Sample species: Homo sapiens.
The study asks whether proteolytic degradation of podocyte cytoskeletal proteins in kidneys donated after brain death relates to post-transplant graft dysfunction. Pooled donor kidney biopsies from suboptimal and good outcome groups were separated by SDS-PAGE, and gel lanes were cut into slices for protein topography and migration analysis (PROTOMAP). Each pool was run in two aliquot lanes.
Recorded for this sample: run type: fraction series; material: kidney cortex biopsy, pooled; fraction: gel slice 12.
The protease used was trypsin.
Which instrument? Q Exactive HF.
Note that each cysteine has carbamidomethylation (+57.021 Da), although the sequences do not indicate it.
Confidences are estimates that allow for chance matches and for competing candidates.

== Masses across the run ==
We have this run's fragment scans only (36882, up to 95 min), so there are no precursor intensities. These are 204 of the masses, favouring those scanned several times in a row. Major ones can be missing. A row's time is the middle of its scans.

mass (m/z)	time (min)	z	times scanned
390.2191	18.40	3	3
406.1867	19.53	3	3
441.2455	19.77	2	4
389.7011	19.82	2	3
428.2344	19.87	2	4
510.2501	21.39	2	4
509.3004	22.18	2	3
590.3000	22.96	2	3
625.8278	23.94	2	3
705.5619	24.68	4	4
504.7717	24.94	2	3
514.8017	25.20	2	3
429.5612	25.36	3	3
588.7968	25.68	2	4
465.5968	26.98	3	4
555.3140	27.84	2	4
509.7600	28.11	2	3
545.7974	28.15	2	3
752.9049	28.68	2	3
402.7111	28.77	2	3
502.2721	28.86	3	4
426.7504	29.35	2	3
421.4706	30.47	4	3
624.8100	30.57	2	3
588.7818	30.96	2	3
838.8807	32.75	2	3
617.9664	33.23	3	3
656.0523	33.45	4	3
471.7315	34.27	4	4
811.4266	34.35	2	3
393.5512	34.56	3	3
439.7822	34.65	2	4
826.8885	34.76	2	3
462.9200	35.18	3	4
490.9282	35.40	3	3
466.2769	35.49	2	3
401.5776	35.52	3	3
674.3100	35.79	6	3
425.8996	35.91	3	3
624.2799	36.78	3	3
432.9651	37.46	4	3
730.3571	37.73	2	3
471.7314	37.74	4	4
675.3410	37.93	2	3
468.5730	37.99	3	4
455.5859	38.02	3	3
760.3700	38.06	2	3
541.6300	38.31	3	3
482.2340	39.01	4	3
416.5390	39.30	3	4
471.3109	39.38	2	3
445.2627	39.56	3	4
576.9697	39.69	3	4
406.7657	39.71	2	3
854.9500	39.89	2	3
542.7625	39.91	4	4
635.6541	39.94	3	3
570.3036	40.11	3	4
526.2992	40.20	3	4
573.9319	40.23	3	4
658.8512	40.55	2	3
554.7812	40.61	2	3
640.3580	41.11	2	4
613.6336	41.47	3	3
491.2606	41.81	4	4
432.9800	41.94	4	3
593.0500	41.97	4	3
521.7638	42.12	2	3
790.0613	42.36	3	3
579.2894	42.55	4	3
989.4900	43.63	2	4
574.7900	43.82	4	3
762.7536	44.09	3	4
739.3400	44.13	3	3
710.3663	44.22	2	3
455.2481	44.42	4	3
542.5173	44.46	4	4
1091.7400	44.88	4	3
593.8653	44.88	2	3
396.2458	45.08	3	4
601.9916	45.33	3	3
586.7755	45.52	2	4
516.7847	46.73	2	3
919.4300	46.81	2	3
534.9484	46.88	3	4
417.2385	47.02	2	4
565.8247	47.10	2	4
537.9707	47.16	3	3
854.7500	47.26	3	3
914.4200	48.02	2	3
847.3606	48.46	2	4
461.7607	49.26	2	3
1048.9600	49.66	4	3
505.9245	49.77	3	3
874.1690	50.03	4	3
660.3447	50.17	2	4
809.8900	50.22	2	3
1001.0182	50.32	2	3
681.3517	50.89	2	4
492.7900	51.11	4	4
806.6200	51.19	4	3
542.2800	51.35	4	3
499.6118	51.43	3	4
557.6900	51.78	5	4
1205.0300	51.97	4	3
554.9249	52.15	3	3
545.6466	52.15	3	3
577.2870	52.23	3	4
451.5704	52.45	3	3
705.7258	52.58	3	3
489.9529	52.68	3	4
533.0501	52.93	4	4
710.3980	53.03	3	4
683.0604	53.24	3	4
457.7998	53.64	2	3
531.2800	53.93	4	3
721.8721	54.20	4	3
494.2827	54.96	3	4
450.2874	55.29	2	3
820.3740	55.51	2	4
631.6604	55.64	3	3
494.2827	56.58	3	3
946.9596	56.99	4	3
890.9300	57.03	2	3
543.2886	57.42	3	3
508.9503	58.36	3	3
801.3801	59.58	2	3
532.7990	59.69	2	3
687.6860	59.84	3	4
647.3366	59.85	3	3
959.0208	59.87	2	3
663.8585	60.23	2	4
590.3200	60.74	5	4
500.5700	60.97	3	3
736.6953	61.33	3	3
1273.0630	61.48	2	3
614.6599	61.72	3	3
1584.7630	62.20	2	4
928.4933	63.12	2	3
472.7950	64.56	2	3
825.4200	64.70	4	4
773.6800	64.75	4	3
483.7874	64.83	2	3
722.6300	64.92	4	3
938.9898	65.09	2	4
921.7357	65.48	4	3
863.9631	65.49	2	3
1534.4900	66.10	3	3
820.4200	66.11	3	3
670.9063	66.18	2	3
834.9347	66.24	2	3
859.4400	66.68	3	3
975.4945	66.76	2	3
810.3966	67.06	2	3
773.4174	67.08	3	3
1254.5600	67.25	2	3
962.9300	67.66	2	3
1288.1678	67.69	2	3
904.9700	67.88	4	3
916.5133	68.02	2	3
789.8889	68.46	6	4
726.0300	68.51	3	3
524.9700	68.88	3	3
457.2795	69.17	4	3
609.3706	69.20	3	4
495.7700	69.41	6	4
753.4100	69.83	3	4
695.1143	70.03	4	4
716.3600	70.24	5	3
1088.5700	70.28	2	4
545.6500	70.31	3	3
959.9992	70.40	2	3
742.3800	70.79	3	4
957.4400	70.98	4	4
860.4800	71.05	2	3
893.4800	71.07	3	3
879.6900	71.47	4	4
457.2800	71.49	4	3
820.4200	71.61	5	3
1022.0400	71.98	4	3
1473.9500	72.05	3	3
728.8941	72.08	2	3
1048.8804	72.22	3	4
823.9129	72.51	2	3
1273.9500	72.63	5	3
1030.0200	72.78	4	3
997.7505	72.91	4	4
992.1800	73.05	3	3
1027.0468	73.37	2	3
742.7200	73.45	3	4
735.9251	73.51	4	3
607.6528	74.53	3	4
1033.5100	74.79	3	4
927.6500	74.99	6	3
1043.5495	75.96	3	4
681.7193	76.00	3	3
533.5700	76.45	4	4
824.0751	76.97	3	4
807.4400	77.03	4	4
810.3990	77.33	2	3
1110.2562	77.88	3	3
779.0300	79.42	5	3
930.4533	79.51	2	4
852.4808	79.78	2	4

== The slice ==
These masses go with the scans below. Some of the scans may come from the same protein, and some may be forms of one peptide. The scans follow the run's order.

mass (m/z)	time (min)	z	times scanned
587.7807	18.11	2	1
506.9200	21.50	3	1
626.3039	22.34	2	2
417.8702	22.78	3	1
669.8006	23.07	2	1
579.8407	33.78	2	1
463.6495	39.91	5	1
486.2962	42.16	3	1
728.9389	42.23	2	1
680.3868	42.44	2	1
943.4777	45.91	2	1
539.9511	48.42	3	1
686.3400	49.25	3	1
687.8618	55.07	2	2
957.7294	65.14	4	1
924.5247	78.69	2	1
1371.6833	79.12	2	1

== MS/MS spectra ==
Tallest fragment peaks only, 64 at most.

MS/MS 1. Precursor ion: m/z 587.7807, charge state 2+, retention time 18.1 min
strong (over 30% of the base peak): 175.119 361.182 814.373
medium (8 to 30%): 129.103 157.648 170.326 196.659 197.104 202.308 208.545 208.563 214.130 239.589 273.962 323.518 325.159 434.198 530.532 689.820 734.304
Putative IDs:
- GRQVGSGGDGER	fairly high
Protein: Acyl-CoA-binding domain-containing protein 5 (ACBD5, Q5T8D3)
Fragment ions: 175.119 [y1]; 361.182 [y3]; 734.304 [y8]; 214.130 [b2]; 814.373 [b9]; 197.104 [b2-NH3]; 325.159 [b3-NH3]

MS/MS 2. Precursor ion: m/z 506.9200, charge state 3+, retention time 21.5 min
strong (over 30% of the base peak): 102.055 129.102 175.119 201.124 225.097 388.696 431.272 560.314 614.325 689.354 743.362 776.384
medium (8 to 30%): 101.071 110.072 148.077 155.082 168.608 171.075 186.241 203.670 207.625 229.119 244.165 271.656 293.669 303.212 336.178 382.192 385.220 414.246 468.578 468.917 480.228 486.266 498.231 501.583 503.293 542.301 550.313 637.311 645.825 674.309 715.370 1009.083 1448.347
Putative IDs:
- DLRTQESEEQKR	high
Protein: Glutamate dehydrogenase 2, mitochondrial (GLUD2, P49448)
Fragment ions: 175.119 [y1]; 303.212 [y2]; 431.272 [y3]; 560.314 [y4]; 689.354 [y5]; 776.384 [y6]; 388.696 [y6 2+]; 645.825 [y10 2+]; 468.578 [y11 3+]; 229.119 [b2]; 385.220 [b3]; 486.266 [b4]; 614.325 [b5]; 743.362 [b6]; 480.228 [b8 2+]; 414.246 [y3-NH3]; 207.625 [y3-NH3 2+]; 542.301 [y4-H2O]; 271.656 [y4-H2O 2+]; 336.178 [y5-H2O 2+]; 637.311 [y10-NH3 2+]; 201.124 [a2]; 715.370 [a6]; 101.071 [immonium Q]; 102.055 [immonium E]; 468.917 [y11 3+ 13C]

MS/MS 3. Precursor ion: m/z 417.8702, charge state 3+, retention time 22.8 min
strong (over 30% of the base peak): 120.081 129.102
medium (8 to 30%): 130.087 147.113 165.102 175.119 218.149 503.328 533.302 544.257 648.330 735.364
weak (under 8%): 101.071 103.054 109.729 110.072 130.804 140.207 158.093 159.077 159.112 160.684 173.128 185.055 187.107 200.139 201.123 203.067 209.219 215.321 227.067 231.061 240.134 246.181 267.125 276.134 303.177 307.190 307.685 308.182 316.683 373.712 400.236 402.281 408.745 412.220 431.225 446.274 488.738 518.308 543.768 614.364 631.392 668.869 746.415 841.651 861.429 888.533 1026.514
Putative IDs:
- FQDDDQTRVK	high
Protein: DnaJ homolog subfamily C member 11 (DNAJC11, Q9NVH1)
Fragment ions: 147.113 [y1]; 246.181 [y2]; 402.281 [y3]; 503.328 [y4]; 631.392 [y5]; 746.415 [y6]; 373.712 [y6 2+]; 431.225 [y7 2+]; 488.738 [y8 2+]; 276.134 [b2]; 129.102 [y1-H2O]; 130.087 [y1-NH3]; 614.364 [y5-NH3]; 307.190 [y5-H2O 2+]; 307.685 [y5-NH3 2+]; 544.257 [y9-NH3 2+]; 203.067 [int(DD-CO)]; 231.061 [int(DD)]; 101.071 [immonium Q]; 120.081 [immonium F]

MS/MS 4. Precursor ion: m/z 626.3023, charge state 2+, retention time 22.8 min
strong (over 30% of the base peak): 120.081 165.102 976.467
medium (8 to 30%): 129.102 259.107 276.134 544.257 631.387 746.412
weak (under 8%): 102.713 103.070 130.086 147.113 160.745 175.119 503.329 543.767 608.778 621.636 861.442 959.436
The same neutral mass as scan 3, in a different charge state and at about the same time. Recurring here: scan 3's b2, y1, y4, y5 and y6.
Putative IDs:
- FQDDDQTRVK	high
Protein: DnaJ homolog subfamily C member 11 (DNAJC11, Q9NVH1)
Fragment ions: 147.113 [y1]; 503.329 [y4]; 631.387 [y5]; 746.412 [y6]; 861.442 [y7]; 976.467 [y8]; 276.134 [b2]; 129.102 [y1-H2O]; 130.086 [y1-NH3]; 959.436 [y8-NH3]; 544.257 [y9-NH3 2+]; 259.107 [b2-NH3]; 120.081 [immonium F]

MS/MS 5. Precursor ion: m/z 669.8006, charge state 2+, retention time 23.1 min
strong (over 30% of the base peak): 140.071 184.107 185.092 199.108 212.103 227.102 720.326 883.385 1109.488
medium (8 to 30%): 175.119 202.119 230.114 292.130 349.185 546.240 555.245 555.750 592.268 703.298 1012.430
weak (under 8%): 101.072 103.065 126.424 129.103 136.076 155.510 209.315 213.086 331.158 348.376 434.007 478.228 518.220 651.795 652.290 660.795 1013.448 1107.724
Putative IDs:
- QTPEYQNESSR	high
Protein: Lysosomal acid phosphatase (ACP2, P11117)
Fragment ions: 175.119 [y1]; 349.185 [y3]; 478.228 [y4]; 592.268 [y5]; 720.326 [y6]; 883.385 [y7]; 1012.430 [y8]; 1109.488 [y9]; 555.245 [y9 2+]; 230.114 [b2]; 703.298 [y6-NH3]; 546.240 [y9-H2O 2+]; 212.103 [b2-H2O]; 213.086 [b2-NH3]; 101.072 [a1]; 202.119 [a2]; 660.795 [precursor-H2O 2+]; 199.108 [int(TP)]; 227.102 [int(PE)]; 292.130 [int(YQ)]; 136.076 [immonium Y]; 555.750 [y9 2+ 13C]

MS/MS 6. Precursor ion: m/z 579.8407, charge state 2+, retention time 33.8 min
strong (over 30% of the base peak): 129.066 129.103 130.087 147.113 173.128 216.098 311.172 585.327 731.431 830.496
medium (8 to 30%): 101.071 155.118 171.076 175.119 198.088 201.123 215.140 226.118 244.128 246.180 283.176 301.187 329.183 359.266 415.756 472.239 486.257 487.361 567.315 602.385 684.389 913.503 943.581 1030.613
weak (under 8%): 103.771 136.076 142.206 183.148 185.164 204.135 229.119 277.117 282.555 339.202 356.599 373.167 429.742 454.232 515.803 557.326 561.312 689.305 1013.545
Putative IDs:
- GASIVEDKLVK	high
Protein: Glutamate dehydrogenase 2, mitochondrial (GLUD2, P49448)
Fragment ions: 147.113 [y1]; 246.180 [y2]; 359.266 [y3]; 487.361 [y4]; 602.385 [y5]; 731.431 [y6]; 830.496 [y7]; 415.756 [y7 2+]; 943.581 [y8]; 1030.613 [y9]; 515.803 [y9 2+]; 129.066 [b2]; 216.098 [b3]; 329.183 [b4]; 913.503 [b9]; 129.103 [y1-H2O]; 130.087 [y1-NH3]; 198.088 [b3-H2O]; 311.172 [b4-H2O]; 101.071 [a2]; 301.187 [a4]; 173.128 [int(SI-CO)]; 201.123 [int(SI)]; 229.119 [int(VE)]; 244.128 [int(DK)]; 472.239 [int(VEDK)]; 486.257 [int(EDKL)]

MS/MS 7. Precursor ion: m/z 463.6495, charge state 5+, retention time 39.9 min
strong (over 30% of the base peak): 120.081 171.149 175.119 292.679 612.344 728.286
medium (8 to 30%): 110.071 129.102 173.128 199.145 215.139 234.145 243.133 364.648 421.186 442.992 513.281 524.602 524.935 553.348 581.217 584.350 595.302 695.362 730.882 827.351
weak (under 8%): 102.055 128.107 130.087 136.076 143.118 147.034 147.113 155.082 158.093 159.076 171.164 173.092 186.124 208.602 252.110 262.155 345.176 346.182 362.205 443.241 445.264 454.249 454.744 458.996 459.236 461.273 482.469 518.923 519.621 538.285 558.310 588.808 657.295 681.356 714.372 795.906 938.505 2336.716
Putative IDs:
- AIRDGVIEASINHEKGYVQSK	high
Protein: 26S proteasome non-ATPase regulatory subunit 3 (PSMD3, O43242)
Fragment ions: 147.113 [y1]; 234.145 [y2]; 362.205 [y3]; 461.273 [y4]; 681.356 [y6]; 938.505 [y8]; 538.285 [y9 2+]; 595.302 [y10 2+]; 695.362 [y12 2+]; 730.882 [y13 2+]; 513.281 [b5]; 612.344 [b6]; 129.102 [y1-H2O]; 130.087 [y1-NH3]; 345.176 [y3-NH3]; 173.092 [y3-NH3 2+]; 454.249 [b9-H2O 2+]; 454.744 [b9-NH3 2+]; 584.350 [a6]; 102.055 [immonium E]; 110.071 [immonium H]; 136.076 [immonium Y]

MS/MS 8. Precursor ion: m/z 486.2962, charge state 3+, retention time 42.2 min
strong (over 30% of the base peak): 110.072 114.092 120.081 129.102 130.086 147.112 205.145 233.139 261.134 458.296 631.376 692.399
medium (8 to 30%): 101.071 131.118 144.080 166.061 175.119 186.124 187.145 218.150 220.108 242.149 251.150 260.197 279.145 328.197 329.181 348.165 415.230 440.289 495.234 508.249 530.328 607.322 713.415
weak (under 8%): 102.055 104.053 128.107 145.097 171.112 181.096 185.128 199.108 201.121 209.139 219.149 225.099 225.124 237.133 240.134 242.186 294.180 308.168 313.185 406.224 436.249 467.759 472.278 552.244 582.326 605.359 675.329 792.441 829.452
Putative IDs:
- LQKLETLTALQAK	high
Protein: Acyl-CoA-binding domain-containing protein 5 (ACBD5, Q5T8D3)
Fragment ions: 147.112 [y1]; 218.150 [y2]; 530.328 [y5]; 631.376 [y6]; 242.149 [b2]; 713.415 [b6]; 129.102 [y1-H2O]; 130.086 [y1-NH3]; 201.121 [y2-NH3]; 328.197 [y3-H2O]; 329.181 [y3-NH3]; 225.124 [b2-NH3]; 101.071 [immonium Q]; 102.055 [immonium E]

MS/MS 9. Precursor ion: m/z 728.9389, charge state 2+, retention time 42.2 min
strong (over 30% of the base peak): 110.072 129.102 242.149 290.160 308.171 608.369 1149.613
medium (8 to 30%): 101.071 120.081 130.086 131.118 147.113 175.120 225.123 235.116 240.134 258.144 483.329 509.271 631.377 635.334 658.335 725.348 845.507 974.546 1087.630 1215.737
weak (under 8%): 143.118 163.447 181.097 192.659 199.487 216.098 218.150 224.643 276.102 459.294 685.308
Same neutral mass as scan 8, at another charge and at about the same time. Recurring here: scan 8's b2, y1, y2 and y6.
Putative IDs:
- LQKLETLTALQAK	high
Protein: Acyl-CoA-binding domain-containing protein 5 (ACBD5, Q5T8D3)
Fragment ions: 147.113 [y1]; 218.150 [y2]; 459.294 [y4]; 631.377 [y6]; 845.507 [y8]; 974.546 [y9]; 1087.630 [y10]; 1215.737 [y11]; 608.369 [y11 2+]; 242.149 [b2]; 483.329 [b4]; 129.102 [y1-H2O]; 130.086 [y1-NH3]; 225.123 [b2-NH3]; 101.071 [immonium Q]
Likely also present: GIHPTIISESFQK (2+), giving 308.171 [b3]; 509.271 [y4]; 725.348 [y6]; 1149.613 [y10]

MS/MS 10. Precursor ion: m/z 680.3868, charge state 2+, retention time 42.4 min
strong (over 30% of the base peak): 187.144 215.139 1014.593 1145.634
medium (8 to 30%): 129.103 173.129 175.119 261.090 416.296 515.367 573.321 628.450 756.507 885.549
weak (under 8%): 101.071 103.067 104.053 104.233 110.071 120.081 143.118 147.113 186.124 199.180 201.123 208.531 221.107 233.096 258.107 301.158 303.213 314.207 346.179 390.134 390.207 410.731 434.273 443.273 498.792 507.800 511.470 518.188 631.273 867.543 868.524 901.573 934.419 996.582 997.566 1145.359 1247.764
Putative IDs:
- TIMEEQLVLKR	high
Protein: Complex I assembly factor ACAD9, mitochondrial (ACAD9, Q9H845)
Fragment ions: 175.119 [y1]; 303.213 [y2]; 416.296 [y3]; 515.367 [y4]; 628.450 [y5]; 756.507 [y6]; 885.549 [y7]; 1014.593 [y8]; 507.800 [y8 2+]; 1145.634 [y9]; 573.321 [y9 2+]; 215.139 [b2]; 346.179 [b3]; 867.543 [y7-H2O]; 868.524 [y7-NH3]; 434.273 [y7-H2O 2+]; 996.582 [y8-H2O]; 997.566 [y8-NH3]; 498.792 [y8-H2O 2+]; 187.144 [a2]; 233.096 [int(ME-CO)]; 258.107 [int(EQ)]; 261.090 [int(ME)]; 390.134 [int(MEE)]; 518.188 [int(MEEQ)]; 101.071 [immonium Q]; 104.053 [immonium M]

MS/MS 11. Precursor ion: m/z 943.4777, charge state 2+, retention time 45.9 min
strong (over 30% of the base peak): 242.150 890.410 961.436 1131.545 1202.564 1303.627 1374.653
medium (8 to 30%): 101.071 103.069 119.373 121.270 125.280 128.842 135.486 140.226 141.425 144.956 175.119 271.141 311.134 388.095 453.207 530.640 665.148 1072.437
Putative IDs:
- IQQAAATAGLAPTELCDR	fairly high
Protein: Methionine--tRNA ligase, mitochondrial (MARS2, Q96GW9)
Fragment ions: 175.119 [y1]; 890.410 [y7]; 961.436 [y8]; 1131.545 [y10]; 1202.564 [y11]; 1303.627 [y12]; 1374.653 [y13]; 242.150 [b2]; 271.141 [int(QAA)]; 101.071 [immonium Q]

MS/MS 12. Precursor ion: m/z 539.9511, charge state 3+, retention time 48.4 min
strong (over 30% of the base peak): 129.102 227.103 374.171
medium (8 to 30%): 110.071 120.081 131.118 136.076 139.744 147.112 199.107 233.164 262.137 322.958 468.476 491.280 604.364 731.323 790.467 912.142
Putative IDs:
- PEFLEDPSVLTKDK	high
Protein: Lamina-associated polypeptide 2, isoforms beta/gamma (TMPO, P42167)
Fragment ions: 147.112 [y1]; 262.137 [y2]; 491.280 [y4]; 604.364 [y5]; 790.467 [y7]; 227.103 [b2]; 374.171 [b3]; 731.323 [b6]; 129.102 [y1-H2O]; 199.107 [a2]; 120.081 [immonium F]

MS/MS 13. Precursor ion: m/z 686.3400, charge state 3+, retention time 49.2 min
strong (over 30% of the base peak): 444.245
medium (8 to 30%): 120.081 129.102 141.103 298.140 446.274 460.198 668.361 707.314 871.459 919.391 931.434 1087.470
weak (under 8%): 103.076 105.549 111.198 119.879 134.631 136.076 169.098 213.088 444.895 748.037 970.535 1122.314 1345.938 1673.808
Putative IDs:
- KGFIGPGVDVPAPDMNTGER	fairly high
Protein: Glutamate dehydrogenase 2, mitochondrial (GLUD2, P49448)
Fragment ions: 707.314 [y6]; 919.391 [y8]; 460.198 [y8 2+]; 1087.470 [y10]; 446.274 [b4]; 871.459 [b9]; 970.535 [b10]; 169.098 [b2-NH3]; 213.088 [int(PD)]; 120.081 [immonium F]

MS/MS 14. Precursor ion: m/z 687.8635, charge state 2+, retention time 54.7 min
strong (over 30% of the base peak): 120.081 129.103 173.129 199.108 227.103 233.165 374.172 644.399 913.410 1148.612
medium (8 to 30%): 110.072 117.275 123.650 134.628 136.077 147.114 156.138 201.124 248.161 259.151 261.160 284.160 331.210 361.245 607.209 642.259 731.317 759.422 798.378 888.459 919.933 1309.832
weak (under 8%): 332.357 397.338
Compared with scan 12, the neutral mass is about 243.12 Da lighter. Shared peaks include that scan's b2, b3, b6 and y1. Shifted by that mass: that scan's y4 to 248.161 (y2 here), y5 to 361.245 (y3 here).
Putative IDs:
- PEFLEDPSVLTK	high
Protein: Lamina-associated polypeptide 2, isoforms beta/gamma (TMPO, P42167)
Fragment ions: 147.114 [y1]; 248.161 [y2]; 361.245 [y3]; 644.399 [y6]; 759.422 [y7]; 888.459 [y8]; 1148.612 [y10]; 227.103 [b2]; 374.172 [b3]; 731.317 [b6]; 129.103 [y1-H2O]; 199.108 [a2]; 233.165 [int(FL-CO)]; 261.160 [int(FL)]; 284.160 [int(PSV)]; 120.081 [immonium F]

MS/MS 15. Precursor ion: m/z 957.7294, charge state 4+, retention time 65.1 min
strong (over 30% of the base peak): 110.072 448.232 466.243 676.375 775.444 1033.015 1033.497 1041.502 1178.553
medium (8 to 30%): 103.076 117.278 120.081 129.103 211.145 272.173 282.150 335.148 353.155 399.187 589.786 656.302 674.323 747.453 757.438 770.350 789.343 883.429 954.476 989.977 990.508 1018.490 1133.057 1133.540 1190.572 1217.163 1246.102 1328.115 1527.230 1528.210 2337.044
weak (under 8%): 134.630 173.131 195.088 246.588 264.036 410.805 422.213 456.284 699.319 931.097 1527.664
Putative IDs:
- HGGTIPIVPTAEFQDSISGASEKDIVHSALAYTMER	fairly high
Protein: Glutamate dehydrogenase 2, mitochondrial (GLUD2, P49448)
Fragment ions: 699.319 [y5]; 770.350 [y6]; 883.429 [y7]; 954.476 [y8]; 1041.502 [y9]; 1178.553 [y10]; 589.786 [y10 2+]; 1033.015 [y19 2+]; 1133.057 [y21 2+]; 1190.572 [y22 2+]; 1328.115 [y24 2+]; 1527.230 [y28 2+]; 1018.490 [y28 3+]; 195.088 [b2]; 353.155 [b4]; 466.243 [b5]; 282.150 [b6 2+]; 676.375 [b7]; 775.444 [b8]; 1033.497 [b21 2+]; 1246.102 [y23-NH3 2+]; 335.148 [b4-H2O]; 448.232 [b5-H2O]; 757.438 [b8-H2O]; 747.453 [a8]; 211.145 [int(IP)]; 399.187 [int(PTAE)]; 456.284 [int(KDIV)]; 110.072 [immonium H]; 120.081 [immonium F]

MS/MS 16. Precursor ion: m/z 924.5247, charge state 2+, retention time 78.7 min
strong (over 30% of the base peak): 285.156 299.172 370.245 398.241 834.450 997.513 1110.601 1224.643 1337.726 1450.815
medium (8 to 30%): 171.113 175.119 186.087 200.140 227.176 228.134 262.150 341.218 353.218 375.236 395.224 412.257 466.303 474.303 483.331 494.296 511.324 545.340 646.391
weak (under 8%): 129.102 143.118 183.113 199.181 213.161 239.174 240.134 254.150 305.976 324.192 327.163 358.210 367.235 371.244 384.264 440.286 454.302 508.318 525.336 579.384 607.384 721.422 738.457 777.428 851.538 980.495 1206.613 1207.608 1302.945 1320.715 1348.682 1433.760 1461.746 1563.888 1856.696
Putative IDs:
- VANILINLYGMTAVLSR	high
Protein: Complex I assembly factor ACAD9, mitochondrial (ACAD9, Q9H845)
Fragment ions: 175.119 [y1]; 262.150 [y2]; 375.236 [y3]; 474.303 [y4]; 545.340 [y5]; 646.391 [y6]; 777.428 [y7]; 834.450 [y8]; 997.513 [y9]; 1110.601 [y10]; 1224.643 [y11]; 1337.726 [y12]; 1450.815 [y13]; 1563.888 [y14]; 171.113 [b2]; 285.156 [b3]; 398.241 [b4]; 511.324 [b5]; 738.457 [b7]; 851.538 [b8]; 358.210 [y3-NH3]; 980.495 [y9-NH3]; 1207.608 [y11-NH3]; 1320.715 [y12-NH3]; 494.296 [b5-NH3]; 607.384 [b6-NH3]; 721.422 [b7-NH3]; 143.118 [a2]; 370.245 [a4]; 483.331 [a5]; 186.087 [int(AN)]; 199.181 [int(IL-CO)]; 200.140 [int(NI-CO)]; 213.161 [int(VL)]; 227.176 [int(IL)]; 228.134 [int(NI)]; 299.172 [int(ANI)]; 341.218 [int(NIL)]; 412.257 [int(ANIL)]; 454.302 [int(NILI)]

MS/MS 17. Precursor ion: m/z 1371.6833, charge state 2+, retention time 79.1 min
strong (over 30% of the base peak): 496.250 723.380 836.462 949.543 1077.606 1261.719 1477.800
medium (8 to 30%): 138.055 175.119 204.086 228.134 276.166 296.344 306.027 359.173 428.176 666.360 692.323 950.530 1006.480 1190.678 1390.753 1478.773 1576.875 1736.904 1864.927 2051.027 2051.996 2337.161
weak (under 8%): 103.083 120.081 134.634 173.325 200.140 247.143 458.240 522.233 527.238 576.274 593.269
Putative IDs:
- VFSSEAAWQCVSEALQILGGLGYTR	high
Protein: Complex I assembly factor ACAD9, mitochondrial (ACAD9, Q9H845)
Fragment ions: 175.119 [y1]; 276.166 [y2]; 496.250 [y4]; 666.360 [y6]; 723.380 [y7]; 836.462 [y8]; 949.543 [y9]; 1077.606 [y10]; 1190.678 [y11]; 1261.719 [y12]; 1390.753 [y13]; 1477.800 [y14]; 1576.875 [y15]; 1736.904 [y16]; 1864.927 [y17]; 2051.027 [y18]; 247.143 [b2]; 692.323 [b7]; 1006.480 [b9]; 228.134 [int(LGG)]; 120.081 [immonium F]

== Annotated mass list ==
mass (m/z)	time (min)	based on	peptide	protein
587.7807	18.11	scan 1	GRQVGSGGDGER	ACBD5
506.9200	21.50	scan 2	DLRTQESEEQKR	GLUD2
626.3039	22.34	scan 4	FQDDDQTRVK	DNAJC11
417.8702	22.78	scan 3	FQDDDQTRVK	DNAJC11
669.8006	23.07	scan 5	QTPEYQNESSR	ACP2
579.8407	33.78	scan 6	GASIVEDKLVK	GLUD2
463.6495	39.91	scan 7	AIRDGVIEASINHEKGYVQSK	PSMD3
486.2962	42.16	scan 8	LQKLETLTALQAK	ACBD5
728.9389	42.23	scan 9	LQKLETLTALQAK	ACBD5
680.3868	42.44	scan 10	TIMEEQLVLKR	ACAD9
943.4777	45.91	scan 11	IQQAAATAGLAPTELCDR	MARS2
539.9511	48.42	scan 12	PEFLEDPSVLTKDK	TMPO
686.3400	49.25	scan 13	KGFIGPGVDVPAPDMNTGER	GLUD2
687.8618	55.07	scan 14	PEFLEDPSVLTK	TMPO
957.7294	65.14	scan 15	HGGTIPIVPTAEFQDSISGASEKDIVHSALAYTMER	GLUD2
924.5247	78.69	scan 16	VANILINLYGMTAVLSR	ACAD9
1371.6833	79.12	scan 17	VFSSEAAWQCVSEALQILGGLGYTR	ACAD9

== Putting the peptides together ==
- Scans 1, 8 and 9: 2 peptides of Acyl-CoA-binding domain-containing protein 5 (ACBD5, Q5T8D3). These scans cover residues 423-434 and 467-479 of its 534 residues.
- Scans 2, 6, 13 and 15: 4 peptides of Glutamate dehydrogenase 2, mitochondrial (GLUD2, P49448). These scans cover residues 77-99, 212-231 and 481-516 of its 558 residues.
- Scans 10, 16 and 17: 3 peptides of Complex I assembly factor ACAD9, mitochondrial (ACAD9, Q9H845). These scans cover residues 384-408 and 522-549 of its 621 residues.
- Scans 12 and 14: 2 peptides of Lamina-associated polypeptide 2, isoforms beta/gamma (TMPO, P42167). These scans cover residues 2-15 of its 454 residues.